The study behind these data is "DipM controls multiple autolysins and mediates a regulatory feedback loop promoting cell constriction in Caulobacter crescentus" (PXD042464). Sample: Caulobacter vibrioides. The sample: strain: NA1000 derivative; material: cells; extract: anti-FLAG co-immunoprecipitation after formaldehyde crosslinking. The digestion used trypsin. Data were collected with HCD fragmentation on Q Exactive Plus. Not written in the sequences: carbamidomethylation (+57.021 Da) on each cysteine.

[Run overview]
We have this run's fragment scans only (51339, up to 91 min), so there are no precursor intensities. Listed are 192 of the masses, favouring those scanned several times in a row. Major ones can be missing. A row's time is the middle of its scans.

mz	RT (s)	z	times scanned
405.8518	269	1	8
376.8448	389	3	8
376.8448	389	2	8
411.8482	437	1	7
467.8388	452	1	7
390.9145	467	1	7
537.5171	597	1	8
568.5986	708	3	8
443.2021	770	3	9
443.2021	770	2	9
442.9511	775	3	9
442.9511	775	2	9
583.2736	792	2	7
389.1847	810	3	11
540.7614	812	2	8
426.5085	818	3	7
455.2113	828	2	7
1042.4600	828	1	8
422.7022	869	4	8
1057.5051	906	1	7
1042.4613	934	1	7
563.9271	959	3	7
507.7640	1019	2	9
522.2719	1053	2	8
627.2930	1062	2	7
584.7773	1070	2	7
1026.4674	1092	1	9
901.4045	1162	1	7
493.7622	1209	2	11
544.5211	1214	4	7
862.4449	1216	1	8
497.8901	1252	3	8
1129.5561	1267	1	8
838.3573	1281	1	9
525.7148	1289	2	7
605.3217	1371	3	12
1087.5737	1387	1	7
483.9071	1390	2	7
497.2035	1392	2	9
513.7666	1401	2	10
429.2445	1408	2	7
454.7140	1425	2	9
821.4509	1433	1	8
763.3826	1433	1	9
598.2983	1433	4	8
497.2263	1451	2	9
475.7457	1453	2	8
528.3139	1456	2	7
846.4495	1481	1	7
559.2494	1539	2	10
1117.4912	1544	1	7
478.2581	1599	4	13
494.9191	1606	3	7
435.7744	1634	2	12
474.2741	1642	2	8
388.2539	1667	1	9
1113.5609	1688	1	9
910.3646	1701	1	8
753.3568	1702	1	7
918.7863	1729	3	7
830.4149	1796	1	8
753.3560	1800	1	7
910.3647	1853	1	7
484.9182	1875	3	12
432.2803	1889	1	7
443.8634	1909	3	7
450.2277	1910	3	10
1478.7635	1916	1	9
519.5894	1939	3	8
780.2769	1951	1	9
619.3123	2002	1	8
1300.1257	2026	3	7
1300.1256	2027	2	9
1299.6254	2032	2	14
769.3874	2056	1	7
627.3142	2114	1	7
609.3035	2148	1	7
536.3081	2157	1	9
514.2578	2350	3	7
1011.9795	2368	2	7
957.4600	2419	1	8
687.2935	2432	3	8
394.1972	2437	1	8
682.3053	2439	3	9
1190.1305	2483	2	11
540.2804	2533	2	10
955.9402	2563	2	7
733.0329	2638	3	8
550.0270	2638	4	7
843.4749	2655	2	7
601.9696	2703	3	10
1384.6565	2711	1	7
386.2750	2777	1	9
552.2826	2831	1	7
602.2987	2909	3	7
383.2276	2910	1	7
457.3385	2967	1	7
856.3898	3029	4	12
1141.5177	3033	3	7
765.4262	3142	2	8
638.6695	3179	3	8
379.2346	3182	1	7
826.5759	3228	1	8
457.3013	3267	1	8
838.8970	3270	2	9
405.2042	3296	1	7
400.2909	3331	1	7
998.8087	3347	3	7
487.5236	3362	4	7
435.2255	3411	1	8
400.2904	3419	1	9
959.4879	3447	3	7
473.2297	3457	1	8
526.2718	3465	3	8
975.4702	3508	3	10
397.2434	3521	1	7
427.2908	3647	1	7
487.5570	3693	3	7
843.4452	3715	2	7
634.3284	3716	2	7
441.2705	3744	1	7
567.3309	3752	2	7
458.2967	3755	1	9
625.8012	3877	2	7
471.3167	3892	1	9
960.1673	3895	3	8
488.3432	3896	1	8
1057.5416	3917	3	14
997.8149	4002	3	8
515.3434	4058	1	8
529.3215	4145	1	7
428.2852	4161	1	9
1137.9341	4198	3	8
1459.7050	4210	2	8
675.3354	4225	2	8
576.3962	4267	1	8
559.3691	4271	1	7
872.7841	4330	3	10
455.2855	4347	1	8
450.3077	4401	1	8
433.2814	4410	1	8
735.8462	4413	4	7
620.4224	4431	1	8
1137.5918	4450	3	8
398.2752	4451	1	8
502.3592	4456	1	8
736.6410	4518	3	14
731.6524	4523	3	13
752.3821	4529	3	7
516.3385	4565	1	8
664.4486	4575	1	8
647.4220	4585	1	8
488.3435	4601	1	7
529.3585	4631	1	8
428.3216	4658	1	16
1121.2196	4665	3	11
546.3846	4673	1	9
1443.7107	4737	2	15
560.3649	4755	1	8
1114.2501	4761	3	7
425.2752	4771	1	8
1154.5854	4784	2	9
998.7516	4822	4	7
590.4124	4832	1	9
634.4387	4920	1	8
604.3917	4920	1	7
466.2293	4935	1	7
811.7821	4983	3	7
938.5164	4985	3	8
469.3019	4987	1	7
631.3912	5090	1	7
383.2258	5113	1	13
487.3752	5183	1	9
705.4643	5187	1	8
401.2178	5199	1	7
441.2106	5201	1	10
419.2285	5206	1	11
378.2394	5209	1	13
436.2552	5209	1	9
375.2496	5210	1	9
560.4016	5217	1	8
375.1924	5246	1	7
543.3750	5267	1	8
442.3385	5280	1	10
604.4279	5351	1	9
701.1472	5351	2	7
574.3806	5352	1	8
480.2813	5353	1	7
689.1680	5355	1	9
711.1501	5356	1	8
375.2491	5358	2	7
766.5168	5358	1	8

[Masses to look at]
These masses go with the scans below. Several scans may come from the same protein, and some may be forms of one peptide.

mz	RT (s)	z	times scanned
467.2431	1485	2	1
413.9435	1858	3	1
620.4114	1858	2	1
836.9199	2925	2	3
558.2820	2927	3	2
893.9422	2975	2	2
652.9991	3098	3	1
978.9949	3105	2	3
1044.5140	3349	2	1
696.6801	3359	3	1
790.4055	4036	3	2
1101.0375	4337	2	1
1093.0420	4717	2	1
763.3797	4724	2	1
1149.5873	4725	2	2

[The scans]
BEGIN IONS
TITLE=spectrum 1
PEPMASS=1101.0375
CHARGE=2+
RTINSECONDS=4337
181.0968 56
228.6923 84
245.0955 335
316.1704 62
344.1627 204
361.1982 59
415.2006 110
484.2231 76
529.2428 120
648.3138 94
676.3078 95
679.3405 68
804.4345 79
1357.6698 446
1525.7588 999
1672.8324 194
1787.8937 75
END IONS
Fragment assignments: y(2) at 361.1982, y(7) at 804.4345, y(12) at 1357.6698, y(12)++ at 679.3405, y(14) at 1525.7588, y(15) at 1672.8324, b(2) at 245.0955, b(3) at 344.1627, b(4) at 415.2006, b(5) at 529.2428, b(6) at 676.3078, b(2)-CH4SO at 181.0968, a(3) at 316.1704, a(6) at 648.3138
Plausible peptides: {"PM[Oxidation]VANFPAPPTEEASTAIWR": "80%", "P[Oxidation]MVANFPAPPTEEASTAIWR": "10%"}
The doubt is over which residue is modified.

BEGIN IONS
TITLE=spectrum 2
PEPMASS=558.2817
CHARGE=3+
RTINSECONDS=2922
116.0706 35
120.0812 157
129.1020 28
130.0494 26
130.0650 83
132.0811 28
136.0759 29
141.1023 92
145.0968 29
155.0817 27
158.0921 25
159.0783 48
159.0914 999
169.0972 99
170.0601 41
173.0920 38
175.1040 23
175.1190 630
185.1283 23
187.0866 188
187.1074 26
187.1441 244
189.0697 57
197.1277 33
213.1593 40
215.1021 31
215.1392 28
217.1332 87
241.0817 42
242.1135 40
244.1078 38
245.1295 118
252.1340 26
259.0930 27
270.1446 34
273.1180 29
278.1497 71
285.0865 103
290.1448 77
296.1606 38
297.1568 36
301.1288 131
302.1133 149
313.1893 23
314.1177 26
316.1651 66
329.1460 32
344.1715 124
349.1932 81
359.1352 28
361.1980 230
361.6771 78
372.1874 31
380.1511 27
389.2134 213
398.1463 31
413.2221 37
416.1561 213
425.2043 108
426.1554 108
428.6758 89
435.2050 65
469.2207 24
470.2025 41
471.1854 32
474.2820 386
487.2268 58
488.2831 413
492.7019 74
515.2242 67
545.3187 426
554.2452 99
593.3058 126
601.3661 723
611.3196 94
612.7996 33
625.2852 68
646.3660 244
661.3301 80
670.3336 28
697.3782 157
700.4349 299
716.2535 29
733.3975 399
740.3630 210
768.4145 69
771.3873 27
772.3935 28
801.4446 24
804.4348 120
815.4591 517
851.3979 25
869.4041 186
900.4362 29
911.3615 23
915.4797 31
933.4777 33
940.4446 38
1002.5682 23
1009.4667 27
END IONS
Fragment assignments: y(1) at 175.1190, y(2) at 361.1980, y(3) at 474.2820, y(4) at 545.3187, y(5) at 646.3660, y(6) at 733.3975, y(7) at 804.4348, y(8) at 933.4777, b(2) at 245.1295, b(3) at 316.1651, b(4) at 413.2221, b(6) at 611.3196, b(7) at 740.3630, b(8) at 869.4041, b(9) at 940.4446, y(1)-NH3 at 158.0921, y(2)-NH3 at 344.1715, y(12)-H2O++ at 670.3336, b(6)-H2O at 593.3058, b(8)-H2O at 851.3979, b(10)-H2O at 1009.4667, a(2) at 217.1332, int. PA-CO at 141.1023, int. TA-CO at 145.0968, int. TA-H2O at 155.0817, int. PA at 169.0972, int. TA at 173.0920, int. AI at 185.1283, int. EE-H2O at 241.0817, int. EE at 259.0930, int. PPT-H2O at 278.1497, int. PPT at 296.1606, int. PPTE at 425.2043, int. PPTEE at 554.2452, int. PPTEEA at 625.2852, F immonium at 120.0812, W immonium at 159.0914
Plausible peptides: {"FPAPPTEEASTAIWR": "99%"}

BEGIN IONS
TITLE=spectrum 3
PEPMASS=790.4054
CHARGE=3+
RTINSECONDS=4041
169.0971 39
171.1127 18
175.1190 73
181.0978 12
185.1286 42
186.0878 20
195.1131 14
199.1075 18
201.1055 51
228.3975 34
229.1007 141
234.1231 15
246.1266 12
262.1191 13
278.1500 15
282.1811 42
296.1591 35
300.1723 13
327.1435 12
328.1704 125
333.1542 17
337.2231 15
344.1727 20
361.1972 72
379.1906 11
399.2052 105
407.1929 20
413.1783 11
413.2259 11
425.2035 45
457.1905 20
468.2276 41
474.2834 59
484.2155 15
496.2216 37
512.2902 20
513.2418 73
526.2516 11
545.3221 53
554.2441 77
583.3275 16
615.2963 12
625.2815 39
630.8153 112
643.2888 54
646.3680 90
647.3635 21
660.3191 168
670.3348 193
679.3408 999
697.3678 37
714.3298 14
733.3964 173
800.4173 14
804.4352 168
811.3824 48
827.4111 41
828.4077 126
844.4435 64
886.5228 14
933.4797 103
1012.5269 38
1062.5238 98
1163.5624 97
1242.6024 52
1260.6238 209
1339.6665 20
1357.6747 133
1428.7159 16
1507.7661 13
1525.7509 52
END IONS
Against scan 2, this peptide measures about 696.37 Da heavier. The peaks in common include scan 2's y(1), y(2), y(3), y(4), y(5), y(6), y(7) and y(8). Shifted by that mass: that scan's b(3) to 1012.5269 (b(10) here).
Fragment assignments: y(1) at 175.1190, y(2) at 361.1972, y(3) at 474.2834, y(4) at 545.3221, y(5) at 646.3680, y(6) at 733.3964, y(7) at 804.4352, y(8) at 933.4797, y(9) at 1062.5238, y(10) at 1163.5624, y(11) at 1260.6238, y(11)++ at 630.8153, y(12) at 1357.6747, y(12)++ at 679.3408, y(13) at 1428.7159, y(14) at 1525.7509, b(2) at 185.1286, b(3) at 282.1811, b(4) at 413.2259, b(5) at 512.2902, b(6) at 583.3275, b(7) at 697.3678, b(8) at 844.4435, b(10) at 1012.5269, y(2)-NH3 at 344.1727, y(11)-H2O at 1242.6024, y(12)-H2O at 1339.6665, y(12)-H2O++ at 670.3348, y(14)-H2O at 1507.7661, y(15)-NH3++ at 828.4077, b(8)-NH3 at 827.4111, int. PA at 169.0971, int. VA at 171.1127, int. PT-H2O at 181.0978, int. AN at 186.0878, int. PP at 195.1131, int. PT at 199.1075, int. PM-CO at 201.1055, int. PM at 229.1007, int. NF-CO at 234.1231, int. NF at 262.1191, int. PPT-H2O at 278.1500, int. PPT at 296.1591, int. IW at 300.1723, int. PMV at 328.1704, int. ANF at 333.1542, int. PMVA at 399.2052, int. PPTE at 425.2035, int. PTEE at 457.1905, int. PPTEE at 554.2441, int. PPTEEA at 625.2815, int. PMVANF at 660.3191
Plausible peptides: {"ALPMVANFPAPPTEEASTAIWR": "99%"}

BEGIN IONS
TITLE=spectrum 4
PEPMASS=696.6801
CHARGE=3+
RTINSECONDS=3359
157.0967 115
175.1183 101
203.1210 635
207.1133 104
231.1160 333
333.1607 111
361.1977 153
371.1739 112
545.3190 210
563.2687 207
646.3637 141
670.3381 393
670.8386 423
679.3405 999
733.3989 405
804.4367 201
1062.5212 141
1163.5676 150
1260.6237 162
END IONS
Relative to scan 3, this peptide measures about 281.18 Da lighter. Shared peaks include scan 3's y(4), y(5), y(6), y(7), y(9), y(10), y(11) and y(12)++. Shifted by that mass: scan 3's b(5) to 231.1160 (b(2) here), b(8) to 563.2687 (b(5) here).
Fragment assignments: y(1) at 175.1183, y(2) at 361.1977, y(4) at 545.3190, y(5) at 646.3637, y(6) at 733.3989, y(7) at 804.4367, y(9) at 1062.5212, y(10) at 1163.5676, y(11) at 1260.6237, y(12)++ at 679.3405, b(2) at 231.1160, b(5) at 563.2687, y(12)-H2O++ at 670.3381, a(2) at 203.1210, y(12)-H2O++ 13C at 670.8386
Plausible peptides: {"MVANFPAPPTEEASTAIWR": "99%"}

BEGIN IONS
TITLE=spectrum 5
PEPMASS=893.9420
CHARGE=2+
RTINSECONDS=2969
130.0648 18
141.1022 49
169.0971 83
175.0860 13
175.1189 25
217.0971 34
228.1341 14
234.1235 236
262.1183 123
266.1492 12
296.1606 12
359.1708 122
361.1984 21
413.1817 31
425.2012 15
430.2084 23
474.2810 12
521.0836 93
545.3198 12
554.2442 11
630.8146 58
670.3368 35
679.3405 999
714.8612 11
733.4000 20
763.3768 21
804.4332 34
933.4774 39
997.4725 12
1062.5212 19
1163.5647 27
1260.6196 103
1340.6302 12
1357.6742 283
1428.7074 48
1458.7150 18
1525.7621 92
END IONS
Against scan 2, this peptide measures about 114.05 Da heavier. Recurring here: scan 2's y(1), y(2), y(3), y(4), y(6), y(7) and y(8). Moved by the same mass: that scan's b(2) to 359.1708 (b(3) here), b(3) to 430.2084 (b(4) here).
Fragment assignments: y(1) at 175.1189, y(2) at 361.1984, y(3) at 474.2810, y(4) at 545.3198, y(6) at 733.4000, y(7) at 804.4332, y(8) at 933.4774, y(9) at 1062.5212, y(10) at 1163.5647, y(11) at 1260.6196, y(11)++ at 630.8146, y(12) at 1357.6742, y(12)++ at 679.3405, y(13) at 1428.7074, y(13)++ at 714.8612, y(14) at 1525.7621, b(2) at 262.1183, b(3) at 359.1708, b(4) at 430.2084, y(12)-H2O++ at 670.3368, b(4)-NH3 at 413.1817, a(2) at 234.1235, int. PA-CO at 141.1022, int. PA at 169.0971, int. PAP at 266.1492, int. PPT at 296.1606, int. PPTE at 425.2012, int. PPTEE at 554.2442
Plausible peptides: {"NFPAPPTEEASTAIWR": "99%"}

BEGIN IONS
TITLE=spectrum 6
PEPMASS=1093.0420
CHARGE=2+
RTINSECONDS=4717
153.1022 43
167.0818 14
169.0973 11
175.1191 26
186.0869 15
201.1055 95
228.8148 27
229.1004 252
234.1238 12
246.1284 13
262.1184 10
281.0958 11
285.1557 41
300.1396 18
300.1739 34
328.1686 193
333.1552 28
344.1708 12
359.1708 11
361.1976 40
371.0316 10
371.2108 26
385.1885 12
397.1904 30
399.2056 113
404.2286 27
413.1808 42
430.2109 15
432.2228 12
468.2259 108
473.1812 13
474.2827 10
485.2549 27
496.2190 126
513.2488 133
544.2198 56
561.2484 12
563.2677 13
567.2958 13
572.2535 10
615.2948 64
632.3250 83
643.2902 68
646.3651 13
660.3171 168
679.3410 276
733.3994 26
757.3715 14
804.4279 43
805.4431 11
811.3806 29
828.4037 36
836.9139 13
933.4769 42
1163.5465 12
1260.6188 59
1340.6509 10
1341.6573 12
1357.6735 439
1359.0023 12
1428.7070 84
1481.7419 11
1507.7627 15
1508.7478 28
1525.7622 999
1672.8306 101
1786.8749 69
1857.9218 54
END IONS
Against scan 4, this peptide measures about 97.05 Da heavier. Shared peaks include that scan's y(1), y(2), y(5), y(6), y(7), y(11) and y(12)++. Shifted by that mass: scan 4's b(2) to 328.1686 (b(3) here), b(5) to 660.3171 (b(6) here).
Fragment assignments: y(1) at 175.1191, y(2) at 361.1976, y(3) at 474.2827, y(5) at 646.3651, y(6) at 733.3994, y(7) at 804.4279, y(8) at 933.4769, y(11) at 1260.6188, y(12) at 1357.6735, y(12)++ at 679.3410, y(13) at 1428.7070, y(14) at 1525.7622, y(15) at 1672.8306, y(15)++ at 836.9139, y(16) at 1786.8749, y(17) at 1857.9218, b(2) at 229.1004, b(3) at 328.1686, b(4) at 399.2056, b(5) at 513.2488, b(6) at 660.3171, b(7) at 757.3715, b(8) at 828.4037, y(2)-NH3 at 344.1708, y(12)-NH3 at 1340.6509, y(14)-H2O at 1507.7627, y(14)-NH3 at 1508.7478, b(5)-NH3 at 496.2190, b(6)-NH3 at 643.2902, b(8)-NH3 at 811.3806, a(2) at 201.1055, a(3) at 300.1739, a(4) at 371.2108, a(5) at 485.2549, a(6) at 632.3250, int. PA at 169.0973, int. AN at 186.0869, int. NF-CO at 234.1238, int. NF at 262.1184, int. VAN at 285.1557, int. ANF at 333.1552, int. NFP at 359.1708, int. ANFP at 430.2109, int. VANF at 432.2228, y(12)-NH3 13C at 1341.6573
Plausible peptides: {"PMVANFPAPPTEEASTAIWR": "99%"}

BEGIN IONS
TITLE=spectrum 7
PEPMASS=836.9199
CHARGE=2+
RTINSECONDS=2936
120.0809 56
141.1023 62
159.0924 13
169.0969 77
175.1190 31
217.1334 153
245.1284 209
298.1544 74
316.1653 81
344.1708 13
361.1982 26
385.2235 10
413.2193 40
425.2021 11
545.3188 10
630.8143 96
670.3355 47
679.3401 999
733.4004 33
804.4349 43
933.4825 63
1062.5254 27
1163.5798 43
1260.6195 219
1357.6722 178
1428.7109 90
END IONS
Same neutral mass as scan 2, at another charge and at about the same time. Recurring here: that scan's b(3), b(4), y(1), y(2), y(4), y(6), y(7) and y(8).
Fragment assignments: y(1) at 175.1190, y(2) at 361.1982, y(4) at 545.3188, y(6) at 733.4004, y(7) at 804.4349, y(8) at 933.4825, y(9) at 1062.5254, y(11) at 1260.6195, y(11)++ at 630.8143, y(12) at 1357.6722, y(12)++ at 679.3401, y(13) at 1428.7109, b(2) at 245.1284, b(3) at 316.1653, b(4) at 413.2193, y(2)-NH3 at 344.1708, y(12)-H2O++ at 670.3355, b(3)-H2O at 298.1544, a(2) at 217.1334, a(4) at 385.2235, int. PA-CO at 141.1023, int. PA at 169.0969, int. PPTE at 425.2021, F immonium at 120.0809, W immonium at 159.0924
Plausible peptides: {"FPAPPTEEASTAIWR": "99%"}

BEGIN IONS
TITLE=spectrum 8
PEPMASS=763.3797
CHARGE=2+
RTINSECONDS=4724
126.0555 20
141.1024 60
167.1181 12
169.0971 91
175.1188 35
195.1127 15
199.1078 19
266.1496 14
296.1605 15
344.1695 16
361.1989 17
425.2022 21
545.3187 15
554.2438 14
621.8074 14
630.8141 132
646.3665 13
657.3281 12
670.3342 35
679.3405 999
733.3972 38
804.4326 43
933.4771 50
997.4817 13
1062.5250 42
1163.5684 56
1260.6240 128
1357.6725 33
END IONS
Against scan 2, the neutral mass is about 147.08 Da lighter. Shared peaks include that scan's y(1), y(2), y(4), y(5), y(6), y(7) and y(8). Moved by the same mass: scan 2's b(4) to 266.1496 (b(3) here).
Fragment assignments: y(1) at 175.1188, y(2) at 361.1989, y(4) at 545.3187, y(5) at 646.3665, y(6) at 733.3972, y(7) at 804.4326, y(8) at 933.4771, y(9) at 1062.5250, y(10) at 1163.5684, y(11) at 1260.6240, y(11)++ at 630.8141, y(12) at 1357.6725, y(12)++ at 679.3405, b(2) at 169.0971, b(3) at 266.1496, y(2)-NH3 at 344.1695, y(11)-H2O++ at 621.8074, y(12)-H2O++ at 670.3342, a(2) at 141.1024, int. PP-CO at 167.1181, int. PP at 195.1127, int. PT at 199.1078, int. PPT at 296.1605, int. PPTE at 425.2022, int. PPTEE at 554.2438
Plausible peptides: {"PAPPTEEASTAIWR": "90%"}

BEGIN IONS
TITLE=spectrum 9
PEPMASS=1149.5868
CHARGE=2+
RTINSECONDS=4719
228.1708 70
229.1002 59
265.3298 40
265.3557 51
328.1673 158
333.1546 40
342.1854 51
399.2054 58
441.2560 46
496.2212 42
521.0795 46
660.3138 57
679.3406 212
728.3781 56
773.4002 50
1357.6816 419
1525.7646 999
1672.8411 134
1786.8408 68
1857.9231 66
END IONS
Relative to scan 3, this peptide measures about 71.04 Da lighter. Shared peaks include that scan's y(12), y(12)++ and y(14). Moved by the same mass: that scan's b(4) to 342.1854 (b(3) here), b(5) to 441.2560 (b(4) here), b(8) to 773.4002 (b(7) here).
Fragment assignments: y(12) at 1357.6816, y(12)++ at 679.3406, y(14) at 1525.7646, y(15) at 1672.8411, y(17) at 1857.9231, b(3) at 342.1854, b(4) at 441.2560, b(7) at 773.4002, int. PM at 229.1002, int. PMV at 328.1673, int. ANF at 333.1546, int. PMVA at 399.2054
Plausible peptides: {"LPMVANFPAPPTEEASTAIWR": "90%"}

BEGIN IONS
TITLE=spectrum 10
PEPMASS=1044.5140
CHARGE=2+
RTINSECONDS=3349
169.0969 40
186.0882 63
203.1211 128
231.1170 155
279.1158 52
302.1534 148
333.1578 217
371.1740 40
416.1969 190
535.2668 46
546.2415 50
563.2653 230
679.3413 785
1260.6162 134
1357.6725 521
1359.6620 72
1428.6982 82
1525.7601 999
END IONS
The same neutral mass as scan 4, in a different charge state and at about the same time. The peaks in common include scan 4's b(2), b(5), y(11) and y(12)++.
Fragment assignments: y(11) at 1260.6162, y(12) at 1357.6725, y(12)++ at 679.3413, y(13) at 1428.6982, y(14) at 1525.7601, b(2) at 231.1170, b(3) at 302.1534, b(4) at 416.1969, b(5) at 563.2653, b(5)-NH3 at 546.2415, a(2) at 203.1211, a(5) at 535.2668, int. PA at 169.0969, int. AN at 186.0882, int. ANF at 333.1578
Plausible peptides: {"MVANFPAPPTEEASTAIWR": "90%"}

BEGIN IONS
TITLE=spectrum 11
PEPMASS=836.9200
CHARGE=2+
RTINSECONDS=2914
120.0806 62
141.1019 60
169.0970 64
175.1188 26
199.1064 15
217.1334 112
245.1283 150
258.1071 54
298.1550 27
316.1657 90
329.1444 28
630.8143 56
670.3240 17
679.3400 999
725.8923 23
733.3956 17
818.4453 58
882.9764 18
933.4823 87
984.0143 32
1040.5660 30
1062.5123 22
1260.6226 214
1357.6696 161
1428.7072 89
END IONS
Same precursor as scan 7 and at about the same time. Shared peaks include that scan's y(6), y(8), y(9), y(11), y(11)++, y(12), y(12)++ and y(13).
Fragment assignments: y(1) at 175.1188, y(6) at 733.3956, y(8) at 933.4823, y(9) at 1062.5123, y(11) at 1260.6226, y(11)++ at 630.8143, y(12) at 1357.6696, y(12)++ at 679.3400, y(13) at 1428.7072, b(2) at 245.1283, b(3) at 316.1657, b(3)-H2O at 298.1550, a(2) at 217.1334, int. PA-CO at 141.1019, int. PA at 169.0970, int. PT at 199.1064, F immonium at 120.0806
Plausible peptides: {"FPAPPTEEASTAIWR": "99%"}

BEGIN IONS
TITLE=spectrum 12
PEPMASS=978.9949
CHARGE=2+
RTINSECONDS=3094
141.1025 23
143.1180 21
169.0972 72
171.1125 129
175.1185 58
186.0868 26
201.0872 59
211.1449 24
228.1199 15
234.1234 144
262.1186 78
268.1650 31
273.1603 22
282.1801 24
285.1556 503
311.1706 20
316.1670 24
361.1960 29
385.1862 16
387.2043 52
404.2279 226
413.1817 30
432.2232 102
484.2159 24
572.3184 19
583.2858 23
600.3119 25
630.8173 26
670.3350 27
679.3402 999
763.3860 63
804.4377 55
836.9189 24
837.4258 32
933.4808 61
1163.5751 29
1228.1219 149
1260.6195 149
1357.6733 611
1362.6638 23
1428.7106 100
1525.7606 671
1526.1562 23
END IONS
Relative to scan 10, the neutral mass is about 131.04 Da lighter. Shared peaks include scan 10's y(11), y(12), y(12)++, y(13) and y(14). Shifted by that mass: that scan's b(3) to 171.1125 (b(2) here), b(4) to 285.1556 (b(3) here), b(5) to 432.2232 (b(4) here).
Fragment assignments: y(1) at 175.1185, y(2) at 361.1960, y(7) at 804.4377, y(8) at 933.4808, y(10) at 1163.5751, y(11) at 1260.6195, y(11)++ at 630.8173, y(12) at 1357.6733, y(12)++ at 679.3402, y(13) at 1428.7106, y(14) at 1525.7606, y(14)++ at 763.3860, y(15)++ at 836.9189, b(2) at 171.1125, b(3) at 285.1556, b(4) at 432.2232, b(6) at 600.3119, y(12)-H2O++ at 670.3350, b(6)-NH3 at 583.2858, a(2) at 143.1180, a(4) at 404.2279, a(6) at 572.3184, int. PA-CO at 141.1025, int. PA at 169.0972, int. AN at 186.0868, int. EA at 201.0872, int. NF-CO at 234.1234, int. NF at 262.1186, int. FPA at 316.1670, y(15)++ 13C at 837.4258
Plausible peptides: {"VANFPAPPTEEASTAIWR": "99%"}

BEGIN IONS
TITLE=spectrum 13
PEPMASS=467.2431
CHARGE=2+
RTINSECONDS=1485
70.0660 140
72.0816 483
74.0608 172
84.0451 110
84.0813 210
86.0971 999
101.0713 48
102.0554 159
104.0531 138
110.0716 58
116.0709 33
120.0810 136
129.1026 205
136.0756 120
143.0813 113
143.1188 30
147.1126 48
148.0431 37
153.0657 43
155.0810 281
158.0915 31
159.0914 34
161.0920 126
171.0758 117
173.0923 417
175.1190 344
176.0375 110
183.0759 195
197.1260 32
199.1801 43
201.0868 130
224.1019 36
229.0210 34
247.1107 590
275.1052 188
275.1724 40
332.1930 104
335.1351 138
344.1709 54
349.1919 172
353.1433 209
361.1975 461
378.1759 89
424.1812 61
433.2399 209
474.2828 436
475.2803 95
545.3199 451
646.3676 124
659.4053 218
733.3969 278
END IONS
Compared with scan 8, the neutral mass is about 592.27 Da lighter. Recurring here: scan 8's y(1), y(2), y(4), y(5) and y(6).
Fragment assignments: y(1) at 175.1190, y(2) at 361.1975, y(3) at 474.2828, y(4) at 545.3199, y(5) at 646.3676, y(6) at 733.3969, b(2) at 201.0868, y(1)-NH3 at 158.0915, y(2)-NH3 at 344.1709, b(2)-H2O at 183.0759, a(1) at 102.0554, a(2) at 173.0923, T immonium at 74.0608, E-H2O immonium at 84.0451, L/I immonium at 86.0971, W immonium at 159.0914
Plausible peptides: {"EASTAIWR": "99%"}

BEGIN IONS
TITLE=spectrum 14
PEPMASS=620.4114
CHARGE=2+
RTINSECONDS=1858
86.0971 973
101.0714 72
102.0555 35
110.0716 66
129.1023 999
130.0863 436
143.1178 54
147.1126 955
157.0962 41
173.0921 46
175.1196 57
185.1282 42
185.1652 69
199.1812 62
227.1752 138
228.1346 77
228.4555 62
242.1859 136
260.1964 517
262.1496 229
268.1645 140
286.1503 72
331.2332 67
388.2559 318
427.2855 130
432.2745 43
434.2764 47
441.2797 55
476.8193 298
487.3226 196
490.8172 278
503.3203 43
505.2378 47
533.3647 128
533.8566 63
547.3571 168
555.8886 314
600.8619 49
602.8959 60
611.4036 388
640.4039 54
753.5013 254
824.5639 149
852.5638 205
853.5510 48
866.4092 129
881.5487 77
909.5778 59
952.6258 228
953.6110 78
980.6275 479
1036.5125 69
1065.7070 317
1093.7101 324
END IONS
Fragment assignments: y(1) at 147.1126, y(2) at 260.1964, y(3) at 331.2332, y(4) at 388.2559, y(5) at 487.3226, y(10)++ at 555.8886, b(2) at 286.1503, b(6) at 753.5013, b(7) at 852.5638, b(8) at 909.5778, b(9) at 980.6275, b(9)++ at 490.8172, b(10) at 1093.7101, b(10)++ at 547.3571, y(1)-H2O at 129.1023, y(1)-NH3 at 130.0863, y(2)-H2O at 242.1859, a(1) at 102.0555, a(9) at 952.6258, a(10) at 1065.7070, prec-H2O++ at 611.4036, int. VG at 157.0962, int. AL at 185.1282, int. LL-CO at 199.1812, int. LL at 227.1752, int. VGA at 228.1346, L/I immonium at 86.0971
Plausible peptides: {"ERKLLIVGALK": "99%"}

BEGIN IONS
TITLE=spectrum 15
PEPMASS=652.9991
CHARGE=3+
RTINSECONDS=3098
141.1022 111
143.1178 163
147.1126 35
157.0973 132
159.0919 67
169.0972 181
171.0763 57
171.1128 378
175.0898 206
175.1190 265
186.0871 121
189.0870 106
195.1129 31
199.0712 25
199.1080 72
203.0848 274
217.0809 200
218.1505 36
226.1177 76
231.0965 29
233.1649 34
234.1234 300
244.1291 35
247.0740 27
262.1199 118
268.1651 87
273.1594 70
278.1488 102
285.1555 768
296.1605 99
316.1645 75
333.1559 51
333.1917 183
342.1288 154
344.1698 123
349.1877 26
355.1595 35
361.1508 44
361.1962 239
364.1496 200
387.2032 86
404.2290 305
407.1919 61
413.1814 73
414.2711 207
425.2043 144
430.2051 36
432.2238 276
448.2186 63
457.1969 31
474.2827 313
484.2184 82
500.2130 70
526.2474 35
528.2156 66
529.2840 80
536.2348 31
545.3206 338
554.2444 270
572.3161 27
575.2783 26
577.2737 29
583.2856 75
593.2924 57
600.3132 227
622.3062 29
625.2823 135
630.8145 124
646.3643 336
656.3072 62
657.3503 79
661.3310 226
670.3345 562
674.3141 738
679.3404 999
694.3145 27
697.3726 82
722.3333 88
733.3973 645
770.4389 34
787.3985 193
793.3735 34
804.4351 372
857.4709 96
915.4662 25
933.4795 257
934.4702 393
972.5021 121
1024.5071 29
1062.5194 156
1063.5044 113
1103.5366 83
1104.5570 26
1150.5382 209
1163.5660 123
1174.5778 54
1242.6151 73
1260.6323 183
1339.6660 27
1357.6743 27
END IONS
The same neutral mass as scan 12, at another charge and at about the same time. Shared peaks include scan 12's y(2), y(7), y(8), y(10), y(11), y(11)++, y(12) and y(12)++.
Fragment assignments: y(1) at 175.1190, y(2) at 361.1962, y(3) at 474.2827, y(4) at 545.3206, y(5) at 646.3643, y(6) at 733.3973, y(7) at 804.4351, y(8) at 933.4795, y(9) at 1062.5194, y(10) at 1163.5660, y(11) at 1260.6323, y(11)++ at 630.8145, y(12) at 1357.6743, y(12)++ at 679.3404, b(2) at 171.1128, b(3) at 285.1555, b(4) at 432.2238, b(6) at 600.3132, b(7) at 697.3726, b(10) at 1024.5071, y(2)-NH3 at 344.1698, y(8)-H2O at 915.4662, y(11)-H2O at 1242.6151, y(11)-NH3++ at 622.3062, y(12)-H2O at 1339.6660, y(12)-H2O++ at 670.3345, b(6)-NH3 at 583.2856, a(2) at 143.1178, a(4) at 404.2290, a(6) at 572.3161, int. PA-CO at 141.1022, int. PA at 169.0972, int. ST-H2O at 171.0763, int. AN at 186.0871, int. ST at 189.0870, int. PP at 195.1129, int. PT at 199.1080, int. TE at 231.0965, int. NF-CO at 234.1234, int. NF at 262.1199, int. PPT-H2O at 278.1488, int. PPT at 296.1605, int. FPA at 316.1645, int. ANF at 333.1559, int. PPTE at 425.2043, int. ANFP at 430.2051, int. PPTEE at 554.2444, int. PAPPTE at 593.2924, int. PPTEEA at 625.2823, W immonium at 159.0919
Plausible peptides: {"VANFPAPPTEEASTAIWR": "99%"}

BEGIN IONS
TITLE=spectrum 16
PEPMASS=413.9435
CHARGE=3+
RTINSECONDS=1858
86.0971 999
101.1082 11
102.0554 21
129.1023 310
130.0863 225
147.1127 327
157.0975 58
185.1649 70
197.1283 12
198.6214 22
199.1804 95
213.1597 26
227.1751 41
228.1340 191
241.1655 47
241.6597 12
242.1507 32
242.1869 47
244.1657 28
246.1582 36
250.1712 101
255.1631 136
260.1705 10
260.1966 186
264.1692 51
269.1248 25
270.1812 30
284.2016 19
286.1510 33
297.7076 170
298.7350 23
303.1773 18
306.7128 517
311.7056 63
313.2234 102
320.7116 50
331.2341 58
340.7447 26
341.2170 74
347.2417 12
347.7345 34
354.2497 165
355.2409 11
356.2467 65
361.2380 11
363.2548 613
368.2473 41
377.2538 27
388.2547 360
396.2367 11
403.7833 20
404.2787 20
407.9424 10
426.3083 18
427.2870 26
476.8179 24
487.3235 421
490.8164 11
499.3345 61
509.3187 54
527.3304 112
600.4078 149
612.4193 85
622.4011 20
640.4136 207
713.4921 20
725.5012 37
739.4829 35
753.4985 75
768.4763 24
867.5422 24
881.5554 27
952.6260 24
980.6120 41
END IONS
The same neutral mass as scan 14, at another charge and at about the same time. The peaks in common include scan 14's b(2), b(6), b(9)++, y(1), y(2), y(3), y(4) and y(5).
Fragment assignments: y(1) at 147.1127, y(2) at 260.1966, y(3) at 331.2341, y(4) at 388.2547, y(5) at 487.3235, y(5)++ at 244.1657, y(6) at 600.4078, y(7) at 713.4921, b(2) at 286.1510, b(4) at 527.3304, b(4)++ at 264.1692, b(5) at 640.4136, b(5)++ at 320.7116, b(6) at 753.4985, b(6)++ at 377.2538, b(9)++ at 490.8164, y(1)-H2O at 129.1023, y(1)-NH3 at 130.0863, y(2)-H2O at 242.1869, y(3)-H2O at 313.2234, b(2)-NH3 at 269.1248, b(3)-H2O at 396.2367, b(3)-H2O++ at 198.6214, b(4)-H2O at 509.3187, b(4)-H2O++ at 255.1631, b(5)-H2O at 622.4011, b(5)-H2O++ at 311.7056, b(6)-H2O++ at 368.2473, a(1) at 102.0554, a(4) at 499.3345, a(5) at 612.4193, a(6) at 725.5012, prec-H2O+++ at 407.9424, int. VG at 157.0975, int. IV-CO at 185.1649, int. LL-CO at 199.1804, int. IV at 213.1597, int. LL at 227.1751, int. VGA at 228.1340, int. GAL at 242.1507, int. IVG at 270.1812, int. IVGA at 341.2170, L/I immonium at 86.0971, K immonium at 101.1082
Plausible peptides: {"ERKLLIVGALK": "99%"}

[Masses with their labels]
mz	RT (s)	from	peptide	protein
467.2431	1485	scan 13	EASTAIWR	sdpA
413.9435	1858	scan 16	ERKLLIVGALK	sdpA
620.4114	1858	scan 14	ERKLLIVGALK	sdpA
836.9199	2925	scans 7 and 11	FPAPPTEEASTAIWR	sdpA
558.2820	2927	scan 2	FPAPPTEEASTAIWR	sdpA
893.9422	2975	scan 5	NFPAPPTEEASTAIWR	sdpA
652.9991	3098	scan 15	VANFPAPPTEEASTAIWR	sdpA
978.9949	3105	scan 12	VANFPAPPTEEASTAIWR	sdpA
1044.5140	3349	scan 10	MVANFPAPPTEEASTAIWR	sdpA
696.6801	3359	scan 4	MVANFPAPPTEEASTAIWR	sdpA
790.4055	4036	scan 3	ALPMVANFPAPPTEEASTAIWR	sdpA
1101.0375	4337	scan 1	PM[Oxidation]VANFPAPPTEEASTAIWR (site uncertain)	sdpA
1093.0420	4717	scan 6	PMVANFPAPPTEEASTAIWR	sdpA
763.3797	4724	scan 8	PAPPTEEASTAIWR	sdpA
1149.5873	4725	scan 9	LPMVANFPAPPTEEASTAIWR	sdpA

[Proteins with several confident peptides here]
- Scans 1, 2, 3, 4, 5, 6, 7, 8, 9, 10, 11, 12, 13, 14, 15 and 16: 10 peptides of Soluble lytic murein transglycosylase SdpA (sdpA, A0A0H3C7P1). These scans cover residues 284-316 of its 699 residues.